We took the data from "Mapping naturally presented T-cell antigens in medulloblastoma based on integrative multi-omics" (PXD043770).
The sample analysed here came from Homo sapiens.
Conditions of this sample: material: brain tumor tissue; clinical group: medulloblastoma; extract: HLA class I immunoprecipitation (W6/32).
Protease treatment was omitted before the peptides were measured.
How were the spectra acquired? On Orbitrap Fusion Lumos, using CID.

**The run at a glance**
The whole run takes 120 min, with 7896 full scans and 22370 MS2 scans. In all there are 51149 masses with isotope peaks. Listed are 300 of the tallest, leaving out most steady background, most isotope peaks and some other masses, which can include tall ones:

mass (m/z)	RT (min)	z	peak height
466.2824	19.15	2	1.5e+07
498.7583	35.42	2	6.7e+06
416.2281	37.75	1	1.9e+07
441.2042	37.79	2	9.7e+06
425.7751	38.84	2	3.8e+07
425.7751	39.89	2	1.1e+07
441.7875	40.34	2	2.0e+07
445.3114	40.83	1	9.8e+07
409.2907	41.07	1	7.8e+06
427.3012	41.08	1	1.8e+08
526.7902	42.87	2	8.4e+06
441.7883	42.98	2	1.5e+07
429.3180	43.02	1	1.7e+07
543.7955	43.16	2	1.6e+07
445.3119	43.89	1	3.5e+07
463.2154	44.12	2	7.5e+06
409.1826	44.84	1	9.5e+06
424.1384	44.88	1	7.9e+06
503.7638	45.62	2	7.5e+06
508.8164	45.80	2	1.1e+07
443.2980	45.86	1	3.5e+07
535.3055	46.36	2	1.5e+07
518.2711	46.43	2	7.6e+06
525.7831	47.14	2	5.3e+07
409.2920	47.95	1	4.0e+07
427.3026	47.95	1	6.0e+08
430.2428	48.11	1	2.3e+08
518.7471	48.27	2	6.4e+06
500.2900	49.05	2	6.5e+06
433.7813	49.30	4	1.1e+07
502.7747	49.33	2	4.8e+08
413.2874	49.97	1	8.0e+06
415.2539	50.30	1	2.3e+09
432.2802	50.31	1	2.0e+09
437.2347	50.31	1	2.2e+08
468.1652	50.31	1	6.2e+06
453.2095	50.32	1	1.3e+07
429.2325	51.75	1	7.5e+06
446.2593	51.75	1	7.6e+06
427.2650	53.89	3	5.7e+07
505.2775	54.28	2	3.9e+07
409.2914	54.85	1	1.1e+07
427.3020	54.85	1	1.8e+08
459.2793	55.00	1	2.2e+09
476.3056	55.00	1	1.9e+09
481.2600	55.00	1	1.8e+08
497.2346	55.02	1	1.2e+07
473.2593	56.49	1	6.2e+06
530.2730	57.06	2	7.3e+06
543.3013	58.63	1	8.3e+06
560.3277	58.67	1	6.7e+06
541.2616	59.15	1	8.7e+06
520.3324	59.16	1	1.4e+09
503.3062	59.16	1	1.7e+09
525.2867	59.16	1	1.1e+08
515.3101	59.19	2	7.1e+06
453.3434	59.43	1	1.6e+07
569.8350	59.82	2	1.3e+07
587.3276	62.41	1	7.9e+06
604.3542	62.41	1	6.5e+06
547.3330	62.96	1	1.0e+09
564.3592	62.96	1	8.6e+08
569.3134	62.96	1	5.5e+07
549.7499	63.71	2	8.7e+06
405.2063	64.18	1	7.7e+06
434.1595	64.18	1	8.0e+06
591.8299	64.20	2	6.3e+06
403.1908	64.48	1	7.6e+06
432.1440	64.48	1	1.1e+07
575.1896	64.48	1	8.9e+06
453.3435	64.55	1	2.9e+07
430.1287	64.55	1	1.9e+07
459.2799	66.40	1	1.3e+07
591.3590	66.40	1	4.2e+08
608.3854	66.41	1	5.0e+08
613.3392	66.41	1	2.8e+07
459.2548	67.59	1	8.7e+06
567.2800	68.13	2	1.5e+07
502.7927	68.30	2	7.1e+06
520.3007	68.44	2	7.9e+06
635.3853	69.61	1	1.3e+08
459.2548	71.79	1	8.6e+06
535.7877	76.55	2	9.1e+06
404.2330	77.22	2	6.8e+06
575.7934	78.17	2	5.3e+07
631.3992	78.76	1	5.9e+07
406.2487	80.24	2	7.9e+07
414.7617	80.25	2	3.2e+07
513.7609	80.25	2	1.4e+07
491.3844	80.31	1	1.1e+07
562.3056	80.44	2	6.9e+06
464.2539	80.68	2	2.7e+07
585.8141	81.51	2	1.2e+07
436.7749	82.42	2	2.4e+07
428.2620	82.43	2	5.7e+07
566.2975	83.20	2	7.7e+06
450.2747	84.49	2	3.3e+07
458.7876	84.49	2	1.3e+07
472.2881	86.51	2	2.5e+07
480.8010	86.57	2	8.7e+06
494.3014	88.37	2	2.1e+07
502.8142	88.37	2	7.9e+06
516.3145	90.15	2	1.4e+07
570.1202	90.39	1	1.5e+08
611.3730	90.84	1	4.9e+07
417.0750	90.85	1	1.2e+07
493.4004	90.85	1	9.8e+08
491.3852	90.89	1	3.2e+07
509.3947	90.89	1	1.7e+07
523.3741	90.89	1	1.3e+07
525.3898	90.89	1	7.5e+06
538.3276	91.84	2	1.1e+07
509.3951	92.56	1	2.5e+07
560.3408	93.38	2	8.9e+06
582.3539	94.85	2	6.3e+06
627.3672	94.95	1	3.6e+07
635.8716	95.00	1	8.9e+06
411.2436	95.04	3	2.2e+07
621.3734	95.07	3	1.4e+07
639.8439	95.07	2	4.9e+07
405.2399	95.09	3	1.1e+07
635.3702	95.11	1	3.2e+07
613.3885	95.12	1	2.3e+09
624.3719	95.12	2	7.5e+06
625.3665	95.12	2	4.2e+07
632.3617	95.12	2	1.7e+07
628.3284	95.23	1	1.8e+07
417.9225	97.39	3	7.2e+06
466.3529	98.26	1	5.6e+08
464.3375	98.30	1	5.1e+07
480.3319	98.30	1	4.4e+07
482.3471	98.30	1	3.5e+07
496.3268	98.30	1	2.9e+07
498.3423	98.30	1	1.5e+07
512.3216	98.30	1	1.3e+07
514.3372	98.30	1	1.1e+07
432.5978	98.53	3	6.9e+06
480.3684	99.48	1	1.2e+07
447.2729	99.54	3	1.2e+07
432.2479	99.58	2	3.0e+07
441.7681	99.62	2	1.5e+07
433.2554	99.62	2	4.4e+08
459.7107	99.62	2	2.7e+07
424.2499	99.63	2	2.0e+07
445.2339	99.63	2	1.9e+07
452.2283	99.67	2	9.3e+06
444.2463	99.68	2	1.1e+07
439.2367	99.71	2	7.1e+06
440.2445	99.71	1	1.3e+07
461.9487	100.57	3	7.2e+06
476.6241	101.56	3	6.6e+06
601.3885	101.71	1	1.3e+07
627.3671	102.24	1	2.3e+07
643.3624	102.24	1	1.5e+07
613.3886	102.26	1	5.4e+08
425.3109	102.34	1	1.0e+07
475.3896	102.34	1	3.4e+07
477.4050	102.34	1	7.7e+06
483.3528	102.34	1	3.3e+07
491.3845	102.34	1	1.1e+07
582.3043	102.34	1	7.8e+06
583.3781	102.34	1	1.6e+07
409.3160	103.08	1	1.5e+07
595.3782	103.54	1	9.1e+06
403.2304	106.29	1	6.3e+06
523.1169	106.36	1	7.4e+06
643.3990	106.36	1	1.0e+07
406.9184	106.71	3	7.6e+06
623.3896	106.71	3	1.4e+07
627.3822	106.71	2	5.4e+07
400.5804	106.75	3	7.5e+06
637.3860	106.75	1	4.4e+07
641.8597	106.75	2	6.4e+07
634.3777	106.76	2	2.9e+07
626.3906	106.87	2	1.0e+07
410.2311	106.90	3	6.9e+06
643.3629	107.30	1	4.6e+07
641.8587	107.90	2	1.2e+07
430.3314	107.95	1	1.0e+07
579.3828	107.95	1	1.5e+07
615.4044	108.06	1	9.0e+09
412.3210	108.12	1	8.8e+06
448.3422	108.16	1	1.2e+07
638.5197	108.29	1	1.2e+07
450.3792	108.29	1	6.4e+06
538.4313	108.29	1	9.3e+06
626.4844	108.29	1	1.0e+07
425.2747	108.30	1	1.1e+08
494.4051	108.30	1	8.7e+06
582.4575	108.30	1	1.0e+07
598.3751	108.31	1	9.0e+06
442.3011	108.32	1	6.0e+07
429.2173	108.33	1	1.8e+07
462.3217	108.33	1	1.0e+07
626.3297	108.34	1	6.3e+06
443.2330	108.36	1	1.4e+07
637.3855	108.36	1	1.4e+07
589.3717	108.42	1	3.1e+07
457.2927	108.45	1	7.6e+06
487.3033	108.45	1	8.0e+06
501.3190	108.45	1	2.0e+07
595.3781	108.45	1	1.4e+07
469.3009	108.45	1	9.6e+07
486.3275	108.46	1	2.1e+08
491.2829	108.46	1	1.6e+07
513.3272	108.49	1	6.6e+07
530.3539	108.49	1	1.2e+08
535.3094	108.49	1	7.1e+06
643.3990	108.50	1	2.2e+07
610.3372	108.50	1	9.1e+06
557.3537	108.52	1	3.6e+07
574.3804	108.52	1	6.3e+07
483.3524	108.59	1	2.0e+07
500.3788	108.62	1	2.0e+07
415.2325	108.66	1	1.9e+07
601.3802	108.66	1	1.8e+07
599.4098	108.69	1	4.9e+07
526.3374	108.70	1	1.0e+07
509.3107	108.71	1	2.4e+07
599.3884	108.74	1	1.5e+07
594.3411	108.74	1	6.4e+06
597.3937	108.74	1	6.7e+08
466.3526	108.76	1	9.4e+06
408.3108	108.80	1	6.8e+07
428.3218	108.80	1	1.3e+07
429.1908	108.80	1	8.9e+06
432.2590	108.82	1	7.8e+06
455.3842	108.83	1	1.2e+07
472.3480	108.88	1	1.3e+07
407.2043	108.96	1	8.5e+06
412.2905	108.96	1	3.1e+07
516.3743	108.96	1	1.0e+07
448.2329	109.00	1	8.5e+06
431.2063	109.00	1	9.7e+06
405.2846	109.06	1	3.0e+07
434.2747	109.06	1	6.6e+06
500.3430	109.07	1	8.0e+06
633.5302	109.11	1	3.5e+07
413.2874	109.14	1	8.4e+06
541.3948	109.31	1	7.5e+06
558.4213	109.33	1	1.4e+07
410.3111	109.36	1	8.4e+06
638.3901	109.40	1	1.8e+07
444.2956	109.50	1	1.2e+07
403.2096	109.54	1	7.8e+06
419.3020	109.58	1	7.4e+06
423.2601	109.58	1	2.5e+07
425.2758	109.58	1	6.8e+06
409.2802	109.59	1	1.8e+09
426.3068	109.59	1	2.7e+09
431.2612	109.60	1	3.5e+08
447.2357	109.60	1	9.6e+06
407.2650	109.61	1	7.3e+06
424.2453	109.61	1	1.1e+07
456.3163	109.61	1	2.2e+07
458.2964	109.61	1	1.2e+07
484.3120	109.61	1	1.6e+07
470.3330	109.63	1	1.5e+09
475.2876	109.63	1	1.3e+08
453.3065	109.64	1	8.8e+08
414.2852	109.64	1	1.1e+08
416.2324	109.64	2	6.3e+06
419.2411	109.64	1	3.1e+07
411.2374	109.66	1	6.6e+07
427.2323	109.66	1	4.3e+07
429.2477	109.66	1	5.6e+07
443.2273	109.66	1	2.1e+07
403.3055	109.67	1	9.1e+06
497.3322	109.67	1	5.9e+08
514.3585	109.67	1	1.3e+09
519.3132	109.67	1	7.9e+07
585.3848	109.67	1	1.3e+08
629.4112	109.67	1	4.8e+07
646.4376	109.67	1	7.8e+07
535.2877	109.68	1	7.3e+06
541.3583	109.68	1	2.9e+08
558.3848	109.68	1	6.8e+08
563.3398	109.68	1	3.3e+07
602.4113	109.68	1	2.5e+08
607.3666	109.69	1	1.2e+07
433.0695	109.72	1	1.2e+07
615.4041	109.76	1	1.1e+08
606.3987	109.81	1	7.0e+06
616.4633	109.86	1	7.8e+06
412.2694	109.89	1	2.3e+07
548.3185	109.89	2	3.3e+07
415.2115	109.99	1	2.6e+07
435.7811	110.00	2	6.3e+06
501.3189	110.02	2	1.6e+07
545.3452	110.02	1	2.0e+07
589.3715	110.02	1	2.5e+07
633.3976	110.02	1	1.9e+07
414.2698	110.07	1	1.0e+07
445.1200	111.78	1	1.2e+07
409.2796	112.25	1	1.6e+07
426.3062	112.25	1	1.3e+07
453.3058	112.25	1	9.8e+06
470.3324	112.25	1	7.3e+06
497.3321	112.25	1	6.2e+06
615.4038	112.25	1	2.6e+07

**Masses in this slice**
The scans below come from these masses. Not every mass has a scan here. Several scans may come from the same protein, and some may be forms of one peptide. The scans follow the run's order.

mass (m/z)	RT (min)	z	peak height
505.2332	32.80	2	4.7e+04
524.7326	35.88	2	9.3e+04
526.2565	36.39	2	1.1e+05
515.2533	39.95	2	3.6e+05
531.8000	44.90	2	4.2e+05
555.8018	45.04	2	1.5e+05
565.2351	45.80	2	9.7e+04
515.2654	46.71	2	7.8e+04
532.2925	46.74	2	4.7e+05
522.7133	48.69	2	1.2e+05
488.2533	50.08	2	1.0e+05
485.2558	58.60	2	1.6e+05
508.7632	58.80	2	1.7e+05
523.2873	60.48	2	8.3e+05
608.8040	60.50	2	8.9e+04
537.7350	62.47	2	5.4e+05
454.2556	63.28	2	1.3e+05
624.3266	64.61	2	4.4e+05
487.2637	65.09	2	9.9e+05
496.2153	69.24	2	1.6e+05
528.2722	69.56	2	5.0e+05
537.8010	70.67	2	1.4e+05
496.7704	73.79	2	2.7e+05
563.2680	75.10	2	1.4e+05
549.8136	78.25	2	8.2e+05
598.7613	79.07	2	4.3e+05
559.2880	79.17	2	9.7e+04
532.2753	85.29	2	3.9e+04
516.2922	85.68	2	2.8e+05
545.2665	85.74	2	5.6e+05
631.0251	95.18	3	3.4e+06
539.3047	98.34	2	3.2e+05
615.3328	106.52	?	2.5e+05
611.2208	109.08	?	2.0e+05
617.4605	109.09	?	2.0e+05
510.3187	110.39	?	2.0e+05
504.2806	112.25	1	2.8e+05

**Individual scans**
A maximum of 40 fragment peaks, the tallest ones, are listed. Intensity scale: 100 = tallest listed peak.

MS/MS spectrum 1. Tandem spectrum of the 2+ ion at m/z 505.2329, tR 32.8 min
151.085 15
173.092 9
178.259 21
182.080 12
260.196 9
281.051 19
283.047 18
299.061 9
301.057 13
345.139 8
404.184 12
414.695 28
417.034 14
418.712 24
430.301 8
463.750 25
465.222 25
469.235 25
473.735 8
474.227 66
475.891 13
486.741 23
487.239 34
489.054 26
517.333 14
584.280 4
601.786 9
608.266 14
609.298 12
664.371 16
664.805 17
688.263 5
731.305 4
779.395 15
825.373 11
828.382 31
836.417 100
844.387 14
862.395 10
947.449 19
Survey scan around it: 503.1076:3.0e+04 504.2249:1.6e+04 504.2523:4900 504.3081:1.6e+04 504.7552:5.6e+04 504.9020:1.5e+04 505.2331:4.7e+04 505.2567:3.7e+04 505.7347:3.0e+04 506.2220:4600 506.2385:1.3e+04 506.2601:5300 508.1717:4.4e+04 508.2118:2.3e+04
What each peak is: -
Best candidate: unknown
Part of the spectrum fits: ATGDM[Oxidation]SGLLK/2 at m/z 504.76, with b2 = 173.092 | y2 = 260.196 | b4 = 345.139 | y4 = 430.301 | y5 = 517.333 | y6 = 664.371 | y7 = 779.395 | y8 = 836.417 | b9 = 862.395

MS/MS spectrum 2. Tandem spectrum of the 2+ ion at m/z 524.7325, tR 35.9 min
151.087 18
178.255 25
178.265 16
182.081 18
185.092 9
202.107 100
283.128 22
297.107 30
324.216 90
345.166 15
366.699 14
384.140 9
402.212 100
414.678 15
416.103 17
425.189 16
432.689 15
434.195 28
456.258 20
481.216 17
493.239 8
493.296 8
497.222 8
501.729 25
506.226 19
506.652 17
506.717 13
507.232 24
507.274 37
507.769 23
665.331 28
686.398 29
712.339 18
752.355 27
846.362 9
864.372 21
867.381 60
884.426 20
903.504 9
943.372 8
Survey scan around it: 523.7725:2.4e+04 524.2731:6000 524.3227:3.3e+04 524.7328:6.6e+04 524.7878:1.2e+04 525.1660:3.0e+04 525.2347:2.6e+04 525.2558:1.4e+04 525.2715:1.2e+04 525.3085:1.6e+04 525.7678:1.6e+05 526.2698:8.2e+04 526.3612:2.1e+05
What each peak is: y1 +Y = 182.081 | y2 +D = 297.107 | y3 +S = 384.140 | y4 +I = 497.222 | y7 +TEH = 864.372 | y7++ = 432.689 | y8++ +P = 481.216 | b2 +SP = 185.092 | b7 = 752.355 | b8 +D = 867.381 | b8++ = 434.195 | y7-H2O = 846.362 | b8-H2O++ = 425.189
Best candidate: SPTEHISDY
Estimated confidence: 0.99
Competing matches: none found

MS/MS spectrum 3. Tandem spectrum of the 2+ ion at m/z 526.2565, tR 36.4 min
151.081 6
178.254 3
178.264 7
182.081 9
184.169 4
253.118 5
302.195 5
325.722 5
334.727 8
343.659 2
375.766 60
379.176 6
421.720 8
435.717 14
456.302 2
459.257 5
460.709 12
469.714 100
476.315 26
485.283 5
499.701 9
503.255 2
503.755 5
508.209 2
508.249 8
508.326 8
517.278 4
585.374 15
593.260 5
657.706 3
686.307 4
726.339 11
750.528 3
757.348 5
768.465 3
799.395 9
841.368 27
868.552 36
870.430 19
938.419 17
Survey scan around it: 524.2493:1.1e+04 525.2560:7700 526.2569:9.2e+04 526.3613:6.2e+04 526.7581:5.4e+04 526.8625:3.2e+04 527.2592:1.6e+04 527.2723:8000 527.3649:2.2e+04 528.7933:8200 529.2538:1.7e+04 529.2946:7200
What each peak is: y1 +Y = 182.081 | y2 +A = 253.118 | y6 = 726.339 | y7 +D = 841.368 | y8 +P = 938.419 | y8++ = 469.714 | b7 = 799.395 | b8 +A = 870.430 | b8++ = 435.717 | y8-H2O++ = 460.709 | int(PDTRSE) = 686.307
Best candidate: LPDTRSEAY
Estimated confidence: 0.99
Competing matches: none found

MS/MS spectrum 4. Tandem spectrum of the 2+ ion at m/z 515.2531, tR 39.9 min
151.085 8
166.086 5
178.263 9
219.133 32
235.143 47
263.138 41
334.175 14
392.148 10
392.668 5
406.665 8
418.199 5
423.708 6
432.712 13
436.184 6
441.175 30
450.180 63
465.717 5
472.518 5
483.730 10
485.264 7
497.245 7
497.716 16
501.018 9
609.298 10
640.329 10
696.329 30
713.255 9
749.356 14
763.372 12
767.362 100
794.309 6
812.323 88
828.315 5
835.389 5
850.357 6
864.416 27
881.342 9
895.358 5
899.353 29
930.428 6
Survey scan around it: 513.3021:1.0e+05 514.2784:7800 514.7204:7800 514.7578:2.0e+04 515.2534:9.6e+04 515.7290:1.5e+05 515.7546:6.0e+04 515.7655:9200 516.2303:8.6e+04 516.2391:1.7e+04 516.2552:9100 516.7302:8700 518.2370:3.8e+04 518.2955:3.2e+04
What each peak is: y1 +F = 166.086 | y5 = 609.298 | y6 +S = 696.329 | y7 +A = 767.362 | y8 +Y = 930.428 | y8++ = 465.717 | b2 +VY = 263.138 | b3 +A = 334.175 | b7 = 763.372 | b8 +T = 864.416 | b8++ = 432.712 | y7-H2O = 749.356 | b8-H2O++ = 423.708 | a2 = 235.143
Best candidate: VYASDRATF
Estimated confidence: 0.99
Competing matches: none found

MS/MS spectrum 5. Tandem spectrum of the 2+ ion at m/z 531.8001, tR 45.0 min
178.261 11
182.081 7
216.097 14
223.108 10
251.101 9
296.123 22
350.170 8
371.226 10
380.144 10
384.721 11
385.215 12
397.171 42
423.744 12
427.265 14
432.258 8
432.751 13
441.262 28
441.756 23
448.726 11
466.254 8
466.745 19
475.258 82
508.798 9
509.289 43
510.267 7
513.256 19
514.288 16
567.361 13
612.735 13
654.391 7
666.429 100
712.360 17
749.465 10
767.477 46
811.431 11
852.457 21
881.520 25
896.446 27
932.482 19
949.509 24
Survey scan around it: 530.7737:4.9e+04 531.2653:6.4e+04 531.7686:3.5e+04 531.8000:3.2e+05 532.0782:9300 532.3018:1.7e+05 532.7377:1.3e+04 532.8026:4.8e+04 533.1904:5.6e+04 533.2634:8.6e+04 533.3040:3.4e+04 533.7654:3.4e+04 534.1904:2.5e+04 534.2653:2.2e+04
What each peak is: y1 +Y = 182.081 | y2 +N = 296.123 | y3 +T = 397.171 | y7 = 852.457 | y8 +P = 949.509 | y8++ = 475.258 | b5 = 567.361 | b6 +V = 666.429 | b7 +T = 767.477 | b8 +N = 881.520 | b8++ = 441.262 | y3-NH3 = 380.144 | y8-NH3 = 932.482 | y8-H2O++ = 466.254 | y8-NH3++ = 466.745 | b7-H2O = 749.465 | b8-H2O++ = 432.258 | b8-NH3++ = 432.751 | int(TN) = 216.097 | int(PTRVVT) = 654.391
Best candidate: IPTRVVTNY
Estimated confidence: 0.99
Competing matches: none found

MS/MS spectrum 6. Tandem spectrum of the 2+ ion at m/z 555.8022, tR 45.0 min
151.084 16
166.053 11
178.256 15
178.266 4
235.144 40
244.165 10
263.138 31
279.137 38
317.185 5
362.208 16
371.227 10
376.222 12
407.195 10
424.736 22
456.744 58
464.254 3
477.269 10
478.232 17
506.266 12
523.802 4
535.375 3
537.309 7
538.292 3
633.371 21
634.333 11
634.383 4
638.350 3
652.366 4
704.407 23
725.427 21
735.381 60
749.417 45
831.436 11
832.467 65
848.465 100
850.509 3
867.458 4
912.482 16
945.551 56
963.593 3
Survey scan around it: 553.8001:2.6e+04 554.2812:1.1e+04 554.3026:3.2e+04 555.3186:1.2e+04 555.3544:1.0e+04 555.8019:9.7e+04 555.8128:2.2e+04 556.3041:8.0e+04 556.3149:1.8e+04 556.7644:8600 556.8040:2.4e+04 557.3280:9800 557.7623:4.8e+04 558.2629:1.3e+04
What each peak is: y1 +M[Oxidation] = 166.053 | y2 +L = 279.137 | y3 +Q = 407.195 | y4 +A = 478.232 | y5 +R = 634.333 | y6 +T = 735.381 | y7 +I = 848.465 | y7++ = 424.736 | y8++ +Y = 506.266 | b2 +VY = 263.138 | b3 +I = 376.222 | b4 +T = 477.269 | b5 +R = 633.371 | b6 +A = 704.407 | b7 +Q = 832.467 | b8 +L = 945.551 | y7-NH3 = 831.436 | a2 = 235.144 | precursor-CH4SO++ = 523.802
Best candidate: VYITRAQLM[Oxidation]
Estimated confidence: 0.99
Competing matches: none found

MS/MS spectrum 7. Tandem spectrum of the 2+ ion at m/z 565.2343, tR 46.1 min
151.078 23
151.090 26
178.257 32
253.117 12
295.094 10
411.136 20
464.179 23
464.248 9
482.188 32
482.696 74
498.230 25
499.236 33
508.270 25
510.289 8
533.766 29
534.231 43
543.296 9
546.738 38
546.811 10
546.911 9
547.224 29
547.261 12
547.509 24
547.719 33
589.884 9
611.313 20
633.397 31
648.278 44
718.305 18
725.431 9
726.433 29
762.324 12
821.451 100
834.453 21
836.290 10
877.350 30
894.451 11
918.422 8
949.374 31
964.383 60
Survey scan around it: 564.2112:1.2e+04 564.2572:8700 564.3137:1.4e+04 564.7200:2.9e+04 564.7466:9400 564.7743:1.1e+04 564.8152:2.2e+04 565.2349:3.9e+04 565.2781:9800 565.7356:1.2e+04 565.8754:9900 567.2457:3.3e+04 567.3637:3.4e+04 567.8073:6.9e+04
What each peak is: y2 +SF = 253.117 | y4 +ND = 482.188 | b5 = 648.278 | b6 +N = 762.324 | b7 +D = 877.350 | b8 +S = 964.383 | b8++ = 482.696 | y4-H2O = 464.179
Best candidate: HYM[Oxidation]SINDSF
Estimated confidence: 0.98
Competing matches: none found

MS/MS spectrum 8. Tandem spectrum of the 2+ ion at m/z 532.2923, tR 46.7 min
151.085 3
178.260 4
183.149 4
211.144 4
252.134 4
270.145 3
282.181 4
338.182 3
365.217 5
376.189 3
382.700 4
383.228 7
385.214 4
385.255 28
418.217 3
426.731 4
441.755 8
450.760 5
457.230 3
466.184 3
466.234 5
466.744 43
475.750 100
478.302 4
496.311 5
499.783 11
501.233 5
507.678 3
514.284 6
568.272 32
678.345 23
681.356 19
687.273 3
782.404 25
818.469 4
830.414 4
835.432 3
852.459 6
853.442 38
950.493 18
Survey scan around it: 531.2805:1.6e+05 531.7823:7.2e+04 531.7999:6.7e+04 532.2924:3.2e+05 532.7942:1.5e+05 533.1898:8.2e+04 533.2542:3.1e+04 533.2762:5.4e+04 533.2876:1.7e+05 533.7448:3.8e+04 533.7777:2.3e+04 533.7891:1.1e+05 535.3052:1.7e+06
What each peak is: y2 +RY = 338.182 | y4 +TE = 568.272 | y5 +I = 681.356 | y6 +T = 782.404 | y7 +A = 853.442 | y8 +P = 950.493 | y8++ = 475.750 | b2 +IP = 211.144 | b3 +A = 282.181 | b4 +T = 383.228 | b5 +I = 496.311 | b8++ +TER = 441.755 | y6-H2O++ = 382.700 | y7-H2O = 835.432 | y7-H2O++ = 418.217 | y8-H2O++ = 466.744 | b4-H2O = 365.217 | b5-H2O = 478.302 | a2 = 183.149 | int(PAT-H2O) = 252.134 | int(PAT) = 270.145
Best candidate: IPATITERY
Estimated confidence: 0.99
Competing matches: none found

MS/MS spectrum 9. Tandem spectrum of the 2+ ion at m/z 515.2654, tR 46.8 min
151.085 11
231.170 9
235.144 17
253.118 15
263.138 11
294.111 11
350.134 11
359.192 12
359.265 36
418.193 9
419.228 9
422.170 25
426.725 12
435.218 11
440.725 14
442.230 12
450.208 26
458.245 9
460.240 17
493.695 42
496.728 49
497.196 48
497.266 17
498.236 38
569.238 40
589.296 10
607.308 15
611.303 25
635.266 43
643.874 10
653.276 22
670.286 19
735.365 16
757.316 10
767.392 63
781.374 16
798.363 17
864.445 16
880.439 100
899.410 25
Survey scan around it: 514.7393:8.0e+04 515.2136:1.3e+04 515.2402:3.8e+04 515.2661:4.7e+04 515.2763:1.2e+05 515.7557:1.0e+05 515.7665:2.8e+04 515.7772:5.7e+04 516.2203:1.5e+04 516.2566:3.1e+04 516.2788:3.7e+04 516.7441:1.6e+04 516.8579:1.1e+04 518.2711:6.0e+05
What each peak is: y5 = 611.303 | y7 +GV = 767.392 | b2 +VY = 263.138 | b4 +GV = 419.228 | b8 = 864.445 | a2 = 235.144
Best candidate: VYGVSKETF
Estimated confidence: 0.90
Competing matches: none found

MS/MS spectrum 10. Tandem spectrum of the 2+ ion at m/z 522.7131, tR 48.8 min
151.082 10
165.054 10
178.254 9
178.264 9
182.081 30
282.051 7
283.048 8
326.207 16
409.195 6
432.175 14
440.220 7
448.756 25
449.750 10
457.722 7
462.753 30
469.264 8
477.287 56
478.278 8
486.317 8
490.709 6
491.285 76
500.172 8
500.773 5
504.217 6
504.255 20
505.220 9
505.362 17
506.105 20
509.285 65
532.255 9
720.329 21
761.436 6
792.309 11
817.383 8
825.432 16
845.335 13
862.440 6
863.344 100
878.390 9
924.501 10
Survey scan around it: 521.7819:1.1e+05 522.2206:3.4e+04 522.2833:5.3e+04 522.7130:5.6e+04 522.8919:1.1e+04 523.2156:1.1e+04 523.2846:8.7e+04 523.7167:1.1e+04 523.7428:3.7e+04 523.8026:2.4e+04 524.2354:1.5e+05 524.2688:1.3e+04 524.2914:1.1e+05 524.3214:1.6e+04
What each peak is: y1 +Y = 182.081 | b7 = 792.309 | b8 +A = 863.344 | b8-H2O = 845.335
Best candidate: TAIDDM[Oxidation]EAY
Estimated confidence: 0.90
Competing matches: none found

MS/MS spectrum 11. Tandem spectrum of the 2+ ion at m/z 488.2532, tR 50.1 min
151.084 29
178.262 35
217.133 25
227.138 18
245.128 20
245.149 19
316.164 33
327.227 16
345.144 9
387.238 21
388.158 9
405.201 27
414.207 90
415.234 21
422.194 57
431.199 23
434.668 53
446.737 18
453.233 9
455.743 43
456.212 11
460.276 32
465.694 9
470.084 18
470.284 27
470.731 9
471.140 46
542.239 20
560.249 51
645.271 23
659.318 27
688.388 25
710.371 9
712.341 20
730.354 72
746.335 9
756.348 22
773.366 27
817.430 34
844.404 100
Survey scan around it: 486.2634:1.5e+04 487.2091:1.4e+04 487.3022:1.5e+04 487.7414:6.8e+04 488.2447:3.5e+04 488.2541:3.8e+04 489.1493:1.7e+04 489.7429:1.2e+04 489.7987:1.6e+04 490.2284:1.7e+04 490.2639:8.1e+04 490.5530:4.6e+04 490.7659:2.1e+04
What each peak is: y4 = 460.276 | y6 +DL = 688.388 | y7 +E = 817.430 | b6 = 645.271 | b7 +K = 773.366 | b8 +A = 844.404 | b7-NH3 = 756.348
Best candidate: SAEDLEKAL
Estimated confidence: 0.99
Competing matches: none found
Likely interfering peptide: FPAVGM[Oxidation]HSL/2 at m/z 487.74, with b2 = 245.128 | b3 = 316.164 | b4 = 415.234 | y5 = 560.249 | y6 = 659.318 | y7 = 730.354

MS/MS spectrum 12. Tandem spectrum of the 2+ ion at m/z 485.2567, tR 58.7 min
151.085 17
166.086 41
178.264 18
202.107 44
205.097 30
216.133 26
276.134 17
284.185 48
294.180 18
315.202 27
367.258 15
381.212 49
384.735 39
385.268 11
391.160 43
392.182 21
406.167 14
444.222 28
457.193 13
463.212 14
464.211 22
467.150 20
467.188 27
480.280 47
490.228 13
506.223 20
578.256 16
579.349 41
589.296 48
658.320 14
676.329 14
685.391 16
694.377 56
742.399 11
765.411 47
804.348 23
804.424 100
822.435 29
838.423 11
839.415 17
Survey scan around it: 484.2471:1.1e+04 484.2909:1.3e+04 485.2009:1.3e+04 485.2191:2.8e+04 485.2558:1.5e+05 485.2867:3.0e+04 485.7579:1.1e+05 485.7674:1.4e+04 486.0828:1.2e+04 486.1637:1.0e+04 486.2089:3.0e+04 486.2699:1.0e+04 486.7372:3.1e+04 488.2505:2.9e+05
What each peak is: y1 +F = 166.086 | y2 +K = 294.180 | y3 +S = 381.212 | y4 +V = 480.280 | y5 +V = 579.349 | y6 +D = 694.377 | y7 +A = 765.411 | y8 +G = 822.435 | b2 +FG = 205.097 | b3 +A = 276.134 | b4 +D = 391.160 | b5 +V = 490.228 | b6 +V = 589.296 | b7 +S = 676.329 | b8 +K = 804.424 | b7-H2O = 658.320 | int(SK) = 216.133 | int(VSK) = 315.202
Best candidate: FGADVVSKF
Estimated confidence: 0.99
Competing matches: none found

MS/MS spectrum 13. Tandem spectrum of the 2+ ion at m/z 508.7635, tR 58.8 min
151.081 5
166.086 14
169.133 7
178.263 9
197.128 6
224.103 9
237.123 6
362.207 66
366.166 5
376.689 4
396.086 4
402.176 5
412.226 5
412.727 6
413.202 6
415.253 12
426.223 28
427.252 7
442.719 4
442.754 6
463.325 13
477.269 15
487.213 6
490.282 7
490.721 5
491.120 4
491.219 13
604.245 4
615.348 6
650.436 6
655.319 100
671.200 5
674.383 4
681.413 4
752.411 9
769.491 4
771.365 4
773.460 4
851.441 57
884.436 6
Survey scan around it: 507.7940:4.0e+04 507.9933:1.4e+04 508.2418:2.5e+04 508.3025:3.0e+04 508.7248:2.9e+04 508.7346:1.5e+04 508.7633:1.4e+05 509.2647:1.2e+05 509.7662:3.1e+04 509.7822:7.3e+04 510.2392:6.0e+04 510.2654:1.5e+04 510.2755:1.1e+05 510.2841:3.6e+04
What each peak is: y1 +F = 166.086 | y3 +PV = 362.207 | y6 +PGV = 615.348 | y7 +H = 752.411 | b3 +TYH = 402.176 | b6 +PGV = 655.319 | b7++ +P = 376.689 | b8 +V = 851.441 | b8++ = 426.223 | a2 = 237.123 | int(VP-CO) = 169.133 | int(VP) = 197.128
Best candidate: TYHPGVPVF
Estimated confidence: 0.99
Competing matches: none found

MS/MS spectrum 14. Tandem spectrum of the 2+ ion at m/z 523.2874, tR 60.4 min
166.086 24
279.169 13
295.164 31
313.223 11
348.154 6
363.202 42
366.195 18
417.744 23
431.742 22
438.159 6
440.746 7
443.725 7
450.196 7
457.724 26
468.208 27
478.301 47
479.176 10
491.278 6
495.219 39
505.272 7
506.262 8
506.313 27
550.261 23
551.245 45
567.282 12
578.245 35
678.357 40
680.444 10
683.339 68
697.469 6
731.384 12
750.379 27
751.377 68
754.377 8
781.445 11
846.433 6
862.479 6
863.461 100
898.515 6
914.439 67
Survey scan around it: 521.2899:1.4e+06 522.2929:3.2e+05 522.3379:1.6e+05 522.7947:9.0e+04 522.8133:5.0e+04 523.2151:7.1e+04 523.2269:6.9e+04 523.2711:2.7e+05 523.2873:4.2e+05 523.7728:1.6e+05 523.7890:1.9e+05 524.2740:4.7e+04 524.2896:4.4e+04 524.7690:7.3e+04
What each peak is: y1 +F = 166.086 | y2 +L = 279.169 | y4 +KA = 478.301 | b8++ = 440.746 | b4-NH3 = 438.159 | b5-H2O = 550.261 | b5-NH3 = 551.245 | b6-H2O = 678.357 | b7-NH3 = 750.379 | b8-H2O = 862.479 | b8-NH3 = 863.461 | b8-H2O++ = 431.742 | int(IKA) = 313.223
Best candidate: QPDNIKALF
Estimated confidence: 0.90
Competing matches: none found

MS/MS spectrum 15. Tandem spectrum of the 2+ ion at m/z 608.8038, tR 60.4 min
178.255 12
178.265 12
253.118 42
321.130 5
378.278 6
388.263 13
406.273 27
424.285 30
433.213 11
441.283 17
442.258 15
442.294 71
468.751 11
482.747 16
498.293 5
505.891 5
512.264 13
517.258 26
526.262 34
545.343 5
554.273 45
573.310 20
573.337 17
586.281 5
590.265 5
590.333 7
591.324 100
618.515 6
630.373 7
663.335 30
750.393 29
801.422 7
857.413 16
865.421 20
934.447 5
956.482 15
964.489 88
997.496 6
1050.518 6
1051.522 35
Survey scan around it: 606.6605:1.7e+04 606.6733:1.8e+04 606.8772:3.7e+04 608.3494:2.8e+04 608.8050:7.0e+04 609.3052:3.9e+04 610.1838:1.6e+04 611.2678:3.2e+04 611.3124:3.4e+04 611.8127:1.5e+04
What each peak is: y2 +SF = 253.118 | y6 = 663.335 | y8 +GH = 857.413 | y9 +V = 956.482 | b5 = 554.273 | b7 +PV = 750.393 | b8 +D = 865.421 | b8++ = 433.213 | b9 +V = 964.489 | b9++ = 482.747 | b10 +S = 1051.522 | b10++ = 526.262 | b10-H2O++ = 517.258
Best candidate: YPVGHPVDVSF
Estimated confidence: 0.99
Competing matches: none found

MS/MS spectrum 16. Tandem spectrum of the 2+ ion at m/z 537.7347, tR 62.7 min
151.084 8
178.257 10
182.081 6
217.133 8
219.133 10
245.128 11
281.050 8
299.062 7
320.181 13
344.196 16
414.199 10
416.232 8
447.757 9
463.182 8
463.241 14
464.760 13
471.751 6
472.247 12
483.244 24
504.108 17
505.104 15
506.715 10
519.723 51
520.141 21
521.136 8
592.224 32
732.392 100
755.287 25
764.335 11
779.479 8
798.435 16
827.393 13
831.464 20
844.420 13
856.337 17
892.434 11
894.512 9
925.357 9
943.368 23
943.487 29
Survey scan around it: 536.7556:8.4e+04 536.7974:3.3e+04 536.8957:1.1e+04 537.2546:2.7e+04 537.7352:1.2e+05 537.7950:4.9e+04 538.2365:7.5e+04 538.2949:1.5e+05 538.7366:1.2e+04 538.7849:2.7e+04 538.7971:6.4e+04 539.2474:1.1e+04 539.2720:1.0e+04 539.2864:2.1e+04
What each peak is: -
Best candidate: unknown
Part of the spectrum fits: SPEDYYTSL/2 at m/z 537.73, with y2 = 219.133 | y3 = 320.181 | y4 = 483.244 | b5 = 592.224 | b6 = 755.287 | b7 = 856.337 | b8 = 943.368

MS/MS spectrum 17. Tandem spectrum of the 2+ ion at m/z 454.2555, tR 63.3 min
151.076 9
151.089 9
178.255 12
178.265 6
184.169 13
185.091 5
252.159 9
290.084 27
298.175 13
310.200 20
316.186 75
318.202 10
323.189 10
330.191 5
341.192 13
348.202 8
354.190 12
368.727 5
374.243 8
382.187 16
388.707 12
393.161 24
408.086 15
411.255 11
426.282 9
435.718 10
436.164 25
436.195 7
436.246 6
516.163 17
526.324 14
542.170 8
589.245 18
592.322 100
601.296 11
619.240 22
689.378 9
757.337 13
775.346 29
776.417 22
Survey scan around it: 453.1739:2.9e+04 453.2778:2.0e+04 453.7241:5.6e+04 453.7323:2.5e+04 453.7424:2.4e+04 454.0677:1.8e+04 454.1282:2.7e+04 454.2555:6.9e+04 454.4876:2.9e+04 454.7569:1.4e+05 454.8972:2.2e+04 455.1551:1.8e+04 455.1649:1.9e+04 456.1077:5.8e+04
What each peak is: y3 +PSL = 316.186 | y5 +PL = 526.324 | b3 +FPH = 382.187 | b5 +PL = 592.322 | b6 +P = 689.378 | b7 +S = 776.417 | b7++ = 388.707 | y3-H2O = 298.175 | y4-H2O = 411.255 | y6-H2O++ = 323.189 | a3 = 354.190 | int(PS) = 185.091 | int(HPL) = 348.202
Best candidate: FPHPLPSL
Estimated confidence: 0.95
Competing matches: none found

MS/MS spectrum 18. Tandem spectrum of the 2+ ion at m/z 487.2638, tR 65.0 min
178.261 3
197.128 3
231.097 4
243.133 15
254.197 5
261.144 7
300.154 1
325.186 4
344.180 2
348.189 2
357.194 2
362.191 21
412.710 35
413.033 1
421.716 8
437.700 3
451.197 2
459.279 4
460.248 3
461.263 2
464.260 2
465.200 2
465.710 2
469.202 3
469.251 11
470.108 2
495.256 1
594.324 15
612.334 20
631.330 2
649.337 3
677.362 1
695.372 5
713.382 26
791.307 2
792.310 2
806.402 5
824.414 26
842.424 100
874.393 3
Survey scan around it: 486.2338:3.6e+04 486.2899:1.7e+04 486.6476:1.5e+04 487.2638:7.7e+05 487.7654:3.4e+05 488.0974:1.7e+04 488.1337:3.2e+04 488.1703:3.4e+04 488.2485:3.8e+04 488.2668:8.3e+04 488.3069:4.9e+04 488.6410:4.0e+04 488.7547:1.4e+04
What each peak is: y2 +EL = 261.144 | y3 +T = 362.191 | y4 +V = 461.263 | y6 +ST = 649.337 | b3 +NPI = 325.186 | b6 +STV = 612.334 | b7 +T = 713.382 | b8 +E = 842.424 | y2-H2O = 243.133 | y3-H2O = 344.180 | y6-H2O = 631.330 | b5-H2O = 495.256 | b6-H2O = 594.324 | b7-H2O = 695.372 | b8-H2O = 824.414 | int(TE) = 231.097
Best candidate: NPISTVTEL
Estimated confidence: 0.95
Competing matches: none found

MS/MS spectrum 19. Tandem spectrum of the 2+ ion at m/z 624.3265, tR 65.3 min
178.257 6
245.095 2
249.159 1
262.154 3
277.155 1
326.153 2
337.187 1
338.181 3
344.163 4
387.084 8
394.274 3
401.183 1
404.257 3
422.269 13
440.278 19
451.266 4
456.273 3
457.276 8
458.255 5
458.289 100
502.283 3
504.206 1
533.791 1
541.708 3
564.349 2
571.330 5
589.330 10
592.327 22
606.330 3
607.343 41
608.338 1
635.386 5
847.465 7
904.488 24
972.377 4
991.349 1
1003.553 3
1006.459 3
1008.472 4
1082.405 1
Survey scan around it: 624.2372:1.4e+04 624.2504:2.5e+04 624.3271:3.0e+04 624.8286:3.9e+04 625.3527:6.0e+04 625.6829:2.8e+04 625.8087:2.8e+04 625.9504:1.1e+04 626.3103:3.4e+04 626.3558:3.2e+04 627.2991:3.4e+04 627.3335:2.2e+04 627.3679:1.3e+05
What each peak is: y2 +RY = 338.181 | y3 +L = 451.266 | y4 +I = 564.349 | y5 +A = 635.386 | y7 +PD = 847.465 | y8 +G = 904.488 | y9 +V = 1003.553 | y9++ = 502.283 | b2 +M[Oxidation]P = 245.095 | b3 +V = 344.163 | b4 +G = 401.183 | b10++ = 533.791 | b3-H2O = 326.153 | b4-CH4SO = 337.187 | precursor-CH4SO++ = 592.327
Best candidate: M[Oxidation]PVGPDAILRY
Estimated confidence: 0.99
Competing matches: none found

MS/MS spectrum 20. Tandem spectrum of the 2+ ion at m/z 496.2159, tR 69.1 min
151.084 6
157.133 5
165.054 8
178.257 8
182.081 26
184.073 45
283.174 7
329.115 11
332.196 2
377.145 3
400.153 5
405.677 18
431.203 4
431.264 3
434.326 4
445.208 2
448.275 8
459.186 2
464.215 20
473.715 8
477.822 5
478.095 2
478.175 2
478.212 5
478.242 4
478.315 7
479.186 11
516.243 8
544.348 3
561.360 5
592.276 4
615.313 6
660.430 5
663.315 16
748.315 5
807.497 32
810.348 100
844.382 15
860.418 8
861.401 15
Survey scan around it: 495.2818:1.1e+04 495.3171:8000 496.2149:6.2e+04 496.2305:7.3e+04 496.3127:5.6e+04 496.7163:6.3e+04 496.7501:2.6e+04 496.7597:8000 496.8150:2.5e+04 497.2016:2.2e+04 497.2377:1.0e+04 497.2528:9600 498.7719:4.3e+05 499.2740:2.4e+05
What each peak is: y1 +Y = 182.081 | y2 +M[Oxidation] = 329.115 | y3 +A = 400.153 | b4 = 445.208 | b5 +F = 592.276 | b6 +A = 663.315 | b7 +M[Oxidation] = 810.348 | precursor-CH4SO++ = 464.215 | int(PAEFA) = 516.243
Best candidate: FPAEFAM[Oxidation]Y
Estimated confidence: 0.99
Competing matches: none found

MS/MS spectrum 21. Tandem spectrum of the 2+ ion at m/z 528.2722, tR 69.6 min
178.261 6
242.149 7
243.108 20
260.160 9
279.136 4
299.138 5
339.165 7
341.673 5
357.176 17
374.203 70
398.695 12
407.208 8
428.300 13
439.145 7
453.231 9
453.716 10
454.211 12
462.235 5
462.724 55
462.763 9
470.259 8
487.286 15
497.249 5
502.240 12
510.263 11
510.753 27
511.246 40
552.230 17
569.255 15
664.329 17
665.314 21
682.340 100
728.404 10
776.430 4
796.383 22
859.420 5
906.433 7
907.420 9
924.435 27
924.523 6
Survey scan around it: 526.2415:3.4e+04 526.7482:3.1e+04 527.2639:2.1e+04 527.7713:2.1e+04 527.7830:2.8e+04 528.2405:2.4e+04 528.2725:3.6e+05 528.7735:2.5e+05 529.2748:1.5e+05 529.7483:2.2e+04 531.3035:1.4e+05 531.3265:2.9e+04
What each peak is: y2 +QL = 260.160 | y3 +N = 374.203 | y4 +I = 487.286 | b5 = 569.255 | b6 +I = 682.340 | b7 +N = 796.383 | b8 +Q = 924.435 | y2-H2O = 242.149 | y3-NH3 = 357.176 | y4-NH3 = 470.259 | b4-NH3 = 439.145 | b5-NH3 = 552.230 | b6-H2O = 664.329 | b6-NH3 = 665.314 | b8-H2O = 906.433 | b8-NH3 = 907.420 | int(NQ) = 243.108
Best candidate: QPDDLINQL
Estimated confidence: 0.99
Competing matches: none found

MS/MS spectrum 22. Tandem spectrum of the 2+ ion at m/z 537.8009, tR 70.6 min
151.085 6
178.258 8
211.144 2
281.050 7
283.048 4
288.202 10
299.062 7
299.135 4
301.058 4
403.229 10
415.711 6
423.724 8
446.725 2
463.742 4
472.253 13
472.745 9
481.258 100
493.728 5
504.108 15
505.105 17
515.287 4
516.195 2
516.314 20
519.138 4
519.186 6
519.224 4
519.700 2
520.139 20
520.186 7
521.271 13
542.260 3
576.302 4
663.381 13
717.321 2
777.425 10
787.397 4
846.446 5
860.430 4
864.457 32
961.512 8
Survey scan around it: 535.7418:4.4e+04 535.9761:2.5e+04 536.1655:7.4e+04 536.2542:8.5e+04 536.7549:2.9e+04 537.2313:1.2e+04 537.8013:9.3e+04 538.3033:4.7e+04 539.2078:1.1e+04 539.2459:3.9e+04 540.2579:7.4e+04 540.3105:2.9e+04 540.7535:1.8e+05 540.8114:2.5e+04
What each peak is: y2 +RL = 288.202 | y3 +D = 403.229 | y4 +L = 516.314 | y5 +F = 663.381 | y6 +N = 777.425 | y7 +S = 864.457 | y8 +P = 961.512 | y8++ = 481.258 | b2 +LP = 211.144 | b7 = 787.397 | b8++ +R = 472.253 | y7-H2O = 846.446 | y7-H2O++ = 423.724 | y8-NH3++ = 472.745 | b5-NH3 = 542.260 | b8-NH3++ = 463.742 | int(PSN) = 299.135
Best candidate: LPSNFLDRL
Estimated confidence: 0.99
Competing matches: none found

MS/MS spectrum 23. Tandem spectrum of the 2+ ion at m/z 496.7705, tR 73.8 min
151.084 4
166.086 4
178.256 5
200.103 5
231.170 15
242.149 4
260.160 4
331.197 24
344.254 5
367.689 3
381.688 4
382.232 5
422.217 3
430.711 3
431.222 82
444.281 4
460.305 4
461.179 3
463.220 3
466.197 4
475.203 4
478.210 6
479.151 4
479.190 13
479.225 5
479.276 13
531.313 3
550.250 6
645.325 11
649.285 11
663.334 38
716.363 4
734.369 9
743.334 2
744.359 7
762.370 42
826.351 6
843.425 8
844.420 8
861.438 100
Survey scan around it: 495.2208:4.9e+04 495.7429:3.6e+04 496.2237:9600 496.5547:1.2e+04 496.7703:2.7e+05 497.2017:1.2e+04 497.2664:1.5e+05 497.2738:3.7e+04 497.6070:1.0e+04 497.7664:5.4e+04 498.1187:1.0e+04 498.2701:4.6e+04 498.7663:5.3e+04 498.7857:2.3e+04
What each peak is: -
Best candidate: not identified
Part of the spectrum fits: VFDTSIAQL/2 at m/z 497.26, with y2 = 260.160 | y3 = 331.197 | y4 = 444.281 | b4 = 463.220 | y5 = 531.313 | b5 = 550.250 | b6 = 663.334 | b7 = 734.369

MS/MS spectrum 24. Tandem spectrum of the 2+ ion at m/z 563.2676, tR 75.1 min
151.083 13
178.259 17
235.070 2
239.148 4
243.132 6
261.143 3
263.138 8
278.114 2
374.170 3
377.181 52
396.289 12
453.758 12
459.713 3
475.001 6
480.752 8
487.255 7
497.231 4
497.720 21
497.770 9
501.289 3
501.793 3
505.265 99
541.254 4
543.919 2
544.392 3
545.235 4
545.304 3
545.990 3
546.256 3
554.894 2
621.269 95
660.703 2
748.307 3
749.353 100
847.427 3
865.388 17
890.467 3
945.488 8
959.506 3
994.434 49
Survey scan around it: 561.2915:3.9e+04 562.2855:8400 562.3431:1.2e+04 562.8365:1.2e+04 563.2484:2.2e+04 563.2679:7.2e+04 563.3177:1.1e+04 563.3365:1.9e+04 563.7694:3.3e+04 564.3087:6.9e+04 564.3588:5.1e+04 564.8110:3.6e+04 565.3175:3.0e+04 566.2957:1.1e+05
What each peak is: y2 +EL = 261.143 | y4 +PF = 505.265 | y6 +PM[Oxidation] = 749.353 | b2 +VY = 263.138 | b3 +N = 377.181 | b5 +PM[Oxidation] = 621.269 | b7 +PF = 865.388 | b8 +E = 994.434 | y2-H2O = 243.132 | y4-H2O = 487.255 | int(YN) = 278.114 | int(PFE) = 374.170
Best candidate: VYNPM[Oxidation]PFEL
Estimated confidence: 0.99
Competing matches: none found

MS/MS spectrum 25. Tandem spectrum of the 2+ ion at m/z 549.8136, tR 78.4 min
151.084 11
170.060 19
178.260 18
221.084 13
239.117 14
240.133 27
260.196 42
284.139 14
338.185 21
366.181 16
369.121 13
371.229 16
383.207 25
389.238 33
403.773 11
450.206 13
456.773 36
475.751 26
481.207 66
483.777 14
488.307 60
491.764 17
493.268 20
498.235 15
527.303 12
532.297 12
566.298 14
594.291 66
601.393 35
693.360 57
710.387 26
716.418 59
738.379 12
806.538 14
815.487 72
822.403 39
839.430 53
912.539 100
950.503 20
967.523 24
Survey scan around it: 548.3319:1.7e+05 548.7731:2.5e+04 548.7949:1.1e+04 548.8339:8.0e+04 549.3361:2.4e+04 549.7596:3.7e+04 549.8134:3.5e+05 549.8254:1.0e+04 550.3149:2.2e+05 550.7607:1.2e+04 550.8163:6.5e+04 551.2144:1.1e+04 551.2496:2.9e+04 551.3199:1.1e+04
What each peak is: y2 +KL = 260.196 | y3 +E = 389.238 | y4 +V = 488.307 | y5 +L = 601.393 | y6 +D = 716.418 | y7 +V = 815.487 | y8 +P = 912.539 | y8++ = 456.773 | b2 +WP = 284.139 | b3 +V = 383.207 | b4 +D = 498.235 | b6 +LV = 710.387 | b7 +E = 839.430 | b8 +K = 967.523 | y3-H2O = 371.229 | b8-NH3 = 950.503 | b8-NH3++ = 475.751
Best candidate: WPVDLVEKL
Estimated confidence: 0.99
Competing matches: none found

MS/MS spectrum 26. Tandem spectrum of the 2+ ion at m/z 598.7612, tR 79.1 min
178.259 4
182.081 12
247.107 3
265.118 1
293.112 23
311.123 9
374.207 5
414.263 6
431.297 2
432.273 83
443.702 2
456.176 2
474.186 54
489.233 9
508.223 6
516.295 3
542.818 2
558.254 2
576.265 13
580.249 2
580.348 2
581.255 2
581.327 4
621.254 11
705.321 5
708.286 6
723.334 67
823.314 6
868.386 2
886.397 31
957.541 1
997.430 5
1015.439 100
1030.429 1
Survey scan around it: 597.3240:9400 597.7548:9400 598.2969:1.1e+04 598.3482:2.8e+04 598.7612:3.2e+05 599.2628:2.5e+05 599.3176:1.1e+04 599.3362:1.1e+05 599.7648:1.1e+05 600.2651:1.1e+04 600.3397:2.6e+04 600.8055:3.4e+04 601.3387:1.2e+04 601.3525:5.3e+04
What each peak is: y1 +Y = 182.081 | y2 +E = 311.123 | y3 +Y = 474.186 | y4 +F = 621.254 | y5 +S = 708.286 | y6 +D = 823.314 | b3 +PYL = 374.207 | b4 +D = 489.233 | b5 +S = 576.265 | b6 +F = 723.334 | b7 +Y = 886.397 | b8 +E = 1015.439 | y2-H2O = 293.112 | y3-H2O = 456.176 | b5-H2O = 558.254 | b6-H2O = 705.321 | b7-H2O = 868.386 | b8-H2O = 997.430
Best candidate: PYLDSFYEY
Estimated confidence: 0.99
Competing matches: none found

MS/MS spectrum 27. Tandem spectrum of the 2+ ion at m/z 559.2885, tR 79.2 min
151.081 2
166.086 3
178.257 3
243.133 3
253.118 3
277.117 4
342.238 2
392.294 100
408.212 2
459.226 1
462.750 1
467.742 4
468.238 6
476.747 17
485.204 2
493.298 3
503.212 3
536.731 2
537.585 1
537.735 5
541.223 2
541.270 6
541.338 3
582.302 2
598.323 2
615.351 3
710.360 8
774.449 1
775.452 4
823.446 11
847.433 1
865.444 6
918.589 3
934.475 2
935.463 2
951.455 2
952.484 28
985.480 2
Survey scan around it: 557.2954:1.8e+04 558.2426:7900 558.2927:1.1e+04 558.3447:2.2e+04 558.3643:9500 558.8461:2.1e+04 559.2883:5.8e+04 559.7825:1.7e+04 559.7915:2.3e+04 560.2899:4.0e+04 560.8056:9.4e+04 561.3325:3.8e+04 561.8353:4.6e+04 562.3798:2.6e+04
What each peak is: y1 +F = 166.086 | y3 +LE = 408.212 | b5 = 582.302 | b6 +Q = 710.360 | b7 +L = 823.446 | b8 +E = 952.484 | b8++ = 476.747 | y2-H2O = 277.117 | b8-H2O = 934.475 | b8-NH3 = 935.463 | b8-H2O++ = 467.742 | b8-NH3++ = 468.238
Best candidate: SPFHLQLEF
Estimated confidence: 0.99
Competing matches: none found

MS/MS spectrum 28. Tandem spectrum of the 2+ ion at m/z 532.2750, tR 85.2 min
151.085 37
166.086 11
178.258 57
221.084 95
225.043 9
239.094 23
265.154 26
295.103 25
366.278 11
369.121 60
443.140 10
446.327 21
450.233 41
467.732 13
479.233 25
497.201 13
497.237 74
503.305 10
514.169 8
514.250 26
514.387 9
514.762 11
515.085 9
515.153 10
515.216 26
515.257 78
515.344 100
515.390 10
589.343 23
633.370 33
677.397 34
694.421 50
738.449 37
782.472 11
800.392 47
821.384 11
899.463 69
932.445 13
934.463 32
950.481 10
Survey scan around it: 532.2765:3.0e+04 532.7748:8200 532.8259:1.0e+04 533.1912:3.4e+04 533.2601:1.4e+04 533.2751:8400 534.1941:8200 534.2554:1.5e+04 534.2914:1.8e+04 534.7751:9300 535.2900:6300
What each peak is: -
Best candidate: unassigned

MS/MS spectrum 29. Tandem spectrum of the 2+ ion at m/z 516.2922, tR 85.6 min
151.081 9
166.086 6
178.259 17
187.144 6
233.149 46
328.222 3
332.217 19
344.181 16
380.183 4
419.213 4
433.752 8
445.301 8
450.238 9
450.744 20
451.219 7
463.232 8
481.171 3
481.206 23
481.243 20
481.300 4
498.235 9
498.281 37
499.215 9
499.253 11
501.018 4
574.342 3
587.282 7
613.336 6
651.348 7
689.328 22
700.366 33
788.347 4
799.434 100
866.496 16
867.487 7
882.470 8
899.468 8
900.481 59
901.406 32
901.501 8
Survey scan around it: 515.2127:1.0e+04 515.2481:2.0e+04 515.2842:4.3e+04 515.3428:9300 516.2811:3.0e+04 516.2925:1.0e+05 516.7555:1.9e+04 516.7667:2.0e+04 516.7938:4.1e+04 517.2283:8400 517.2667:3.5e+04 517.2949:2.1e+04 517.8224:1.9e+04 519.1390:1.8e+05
What each peak is: y2 +TI = 233.149 | y3 +V = 332.217 | y4 +I = 445.301 | y5 +E = 574.342 | b5 = 587.282 | b6 +I = 700.366 | b7 +V = 799.434 | b8 +T = 900.481 | y8-H2O = 866.496 | y8-NH3 = 867.487 | b8-H2O = 882.470
Best candidate: FPNVEIVTI
Estimated confidence: 0.99
Competing matches: none found

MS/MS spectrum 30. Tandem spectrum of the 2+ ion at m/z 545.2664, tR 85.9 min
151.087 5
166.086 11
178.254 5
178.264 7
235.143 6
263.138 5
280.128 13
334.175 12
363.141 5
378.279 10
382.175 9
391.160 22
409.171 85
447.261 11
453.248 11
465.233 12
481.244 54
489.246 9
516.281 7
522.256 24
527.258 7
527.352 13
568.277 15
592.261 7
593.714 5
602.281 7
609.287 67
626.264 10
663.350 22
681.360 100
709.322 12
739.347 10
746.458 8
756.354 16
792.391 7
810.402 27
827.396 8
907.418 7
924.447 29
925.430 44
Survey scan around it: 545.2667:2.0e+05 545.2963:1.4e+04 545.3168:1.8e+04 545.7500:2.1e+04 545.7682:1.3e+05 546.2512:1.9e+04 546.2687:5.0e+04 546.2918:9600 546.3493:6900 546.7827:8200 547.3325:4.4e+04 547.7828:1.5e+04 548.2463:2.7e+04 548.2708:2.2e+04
What each peak is: y1 +F = 166.086 | y2 +N = 280.128 | y3 +E = 409.171 | y4 +I = 522.256 | y5 +S = 609.287 | y6 +F = 756.354 | y7 +A = 827.396 | b2 +VY = 263.138 | b3 +A = 334.175 | b4 +F = 481.244 | b5 +S = 568.277 | b6 +I = 681.360 | b7 +E = 810.402 | b8 +N = 924.447 | y3-H2O = 391.160 | y5-NH3 = 592.261 | b6-H2O = 663.350 | b7-H2O = 792.391 | b8-NH3 = 907.418 | a2 = 235.143 | a4 = 453.248
Best candidate: VYAFSIENF
Estimated confidence: 0.99
Competing matches: none found
Likely interfering peptide: FFSPM[Oxidation]LGEF/2 at m/z 545.75, with b3 = 382.175 | y4 = 465.233 | b5 = 626.264 | y6 = 709.322 | b6 = 739.347

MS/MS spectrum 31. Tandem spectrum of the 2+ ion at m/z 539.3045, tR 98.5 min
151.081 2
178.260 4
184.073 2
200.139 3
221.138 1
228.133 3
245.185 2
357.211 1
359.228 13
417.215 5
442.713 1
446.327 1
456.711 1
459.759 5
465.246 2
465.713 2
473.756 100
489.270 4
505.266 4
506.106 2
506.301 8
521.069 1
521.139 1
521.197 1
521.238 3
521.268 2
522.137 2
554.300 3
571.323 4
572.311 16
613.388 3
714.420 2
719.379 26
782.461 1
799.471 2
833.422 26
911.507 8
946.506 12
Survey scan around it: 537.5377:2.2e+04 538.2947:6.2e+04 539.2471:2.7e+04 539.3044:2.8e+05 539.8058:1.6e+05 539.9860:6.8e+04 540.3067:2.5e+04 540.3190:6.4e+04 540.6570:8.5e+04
What each peak is: y2 +LI = 245.185 | y3 +N = 359.228 | y4 +F = 506.301 | b5 = 572.311 | b6 +F = 719.379 | b7 +N = 833.422 | b8 +L = 946.506 | y4-NH3 = 489.270 | y7-H2O = 799.471 | b5-H2O = 554.300
Best candidate: IM[Oxidation]PTIFNLI
Estimated confidence: 0.99
Competing matches: none found

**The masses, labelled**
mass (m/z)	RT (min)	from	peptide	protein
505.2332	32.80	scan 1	unknown	-
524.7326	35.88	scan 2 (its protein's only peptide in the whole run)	SPTEHISDY	SRGAP3 (rests on one peptide)
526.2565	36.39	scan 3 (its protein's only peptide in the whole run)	LPDTRSEAY	CCNT1 (rests on one peptide)
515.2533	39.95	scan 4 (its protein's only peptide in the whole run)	VYASDRATF	ECI2 (rests on one peptide)
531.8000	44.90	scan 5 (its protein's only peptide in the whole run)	IPTRVVTNY	TGM2 (rests on one peptide)
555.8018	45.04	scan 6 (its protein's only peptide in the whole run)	VYITRAQLM[Oxidation]	NACC1 (rests on one peptide)
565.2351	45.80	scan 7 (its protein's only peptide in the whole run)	HYM[Oxidation]SINDSF	BICD2 (rests on one peptide)
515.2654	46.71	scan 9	VYGVSKETF	RHOBTB3
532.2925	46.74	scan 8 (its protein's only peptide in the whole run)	IPATITERY	DCLK1 (rests on one peptide)
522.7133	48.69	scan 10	TAIDDM[Oxidation]EAY	SAMHD1
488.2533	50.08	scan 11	SAEDLEKAL	NCL
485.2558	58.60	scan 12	FGADVVSKF	PPP1CB
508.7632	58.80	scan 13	TYHPGVPVF	CHORDC1
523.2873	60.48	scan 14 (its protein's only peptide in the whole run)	QPDNIKALF	FKBP8 (rests on one peptide)
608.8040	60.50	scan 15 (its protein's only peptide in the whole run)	YPVGHPVDVSF	PAM (rests on one peptide)
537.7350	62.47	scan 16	unknown	-
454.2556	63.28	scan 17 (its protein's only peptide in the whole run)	FPHPLPSL	SF1 (rests on one peptide)
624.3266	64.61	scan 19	M[Oxidation]PVGPDAILRY	BAG6
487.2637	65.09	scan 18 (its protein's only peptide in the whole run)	NPISTVTEL	CCT4 (rests on one peptide)
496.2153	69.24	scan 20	FPAEFAM[Oxidation]Y	CSNK1A1 (or a close relative)
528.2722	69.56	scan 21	QPDDLINQL	FAF2
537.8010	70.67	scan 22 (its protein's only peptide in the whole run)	LPSNFLDRL	EFR3B (rests on one peptide)
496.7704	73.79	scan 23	unknown	-
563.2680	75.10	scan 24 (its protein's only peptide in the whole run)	VYNPM[Oxidation]PFEL	TRAPPC9 (rests on one peptide)
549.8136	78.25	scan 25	WPVDLVEKL	PYGL
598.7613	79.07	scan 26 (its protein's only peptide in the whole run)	PYLDSFYEY	RNF103 (rests on one peptide)
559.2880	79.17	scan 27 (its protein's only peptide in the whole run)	SPFHLQLEF	C2CD2 (rests on one peptide)
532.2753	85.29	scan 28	unknown	-
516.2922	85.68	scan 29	FPNVEIVTI	BCOR
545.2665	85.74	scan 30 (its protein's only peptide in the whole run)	VYAFSIENF	DHDDS (rests on one peptide)
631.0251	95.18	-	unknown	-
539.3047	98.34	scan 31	IM[Oxidation]PTIFNLI	CLASP1
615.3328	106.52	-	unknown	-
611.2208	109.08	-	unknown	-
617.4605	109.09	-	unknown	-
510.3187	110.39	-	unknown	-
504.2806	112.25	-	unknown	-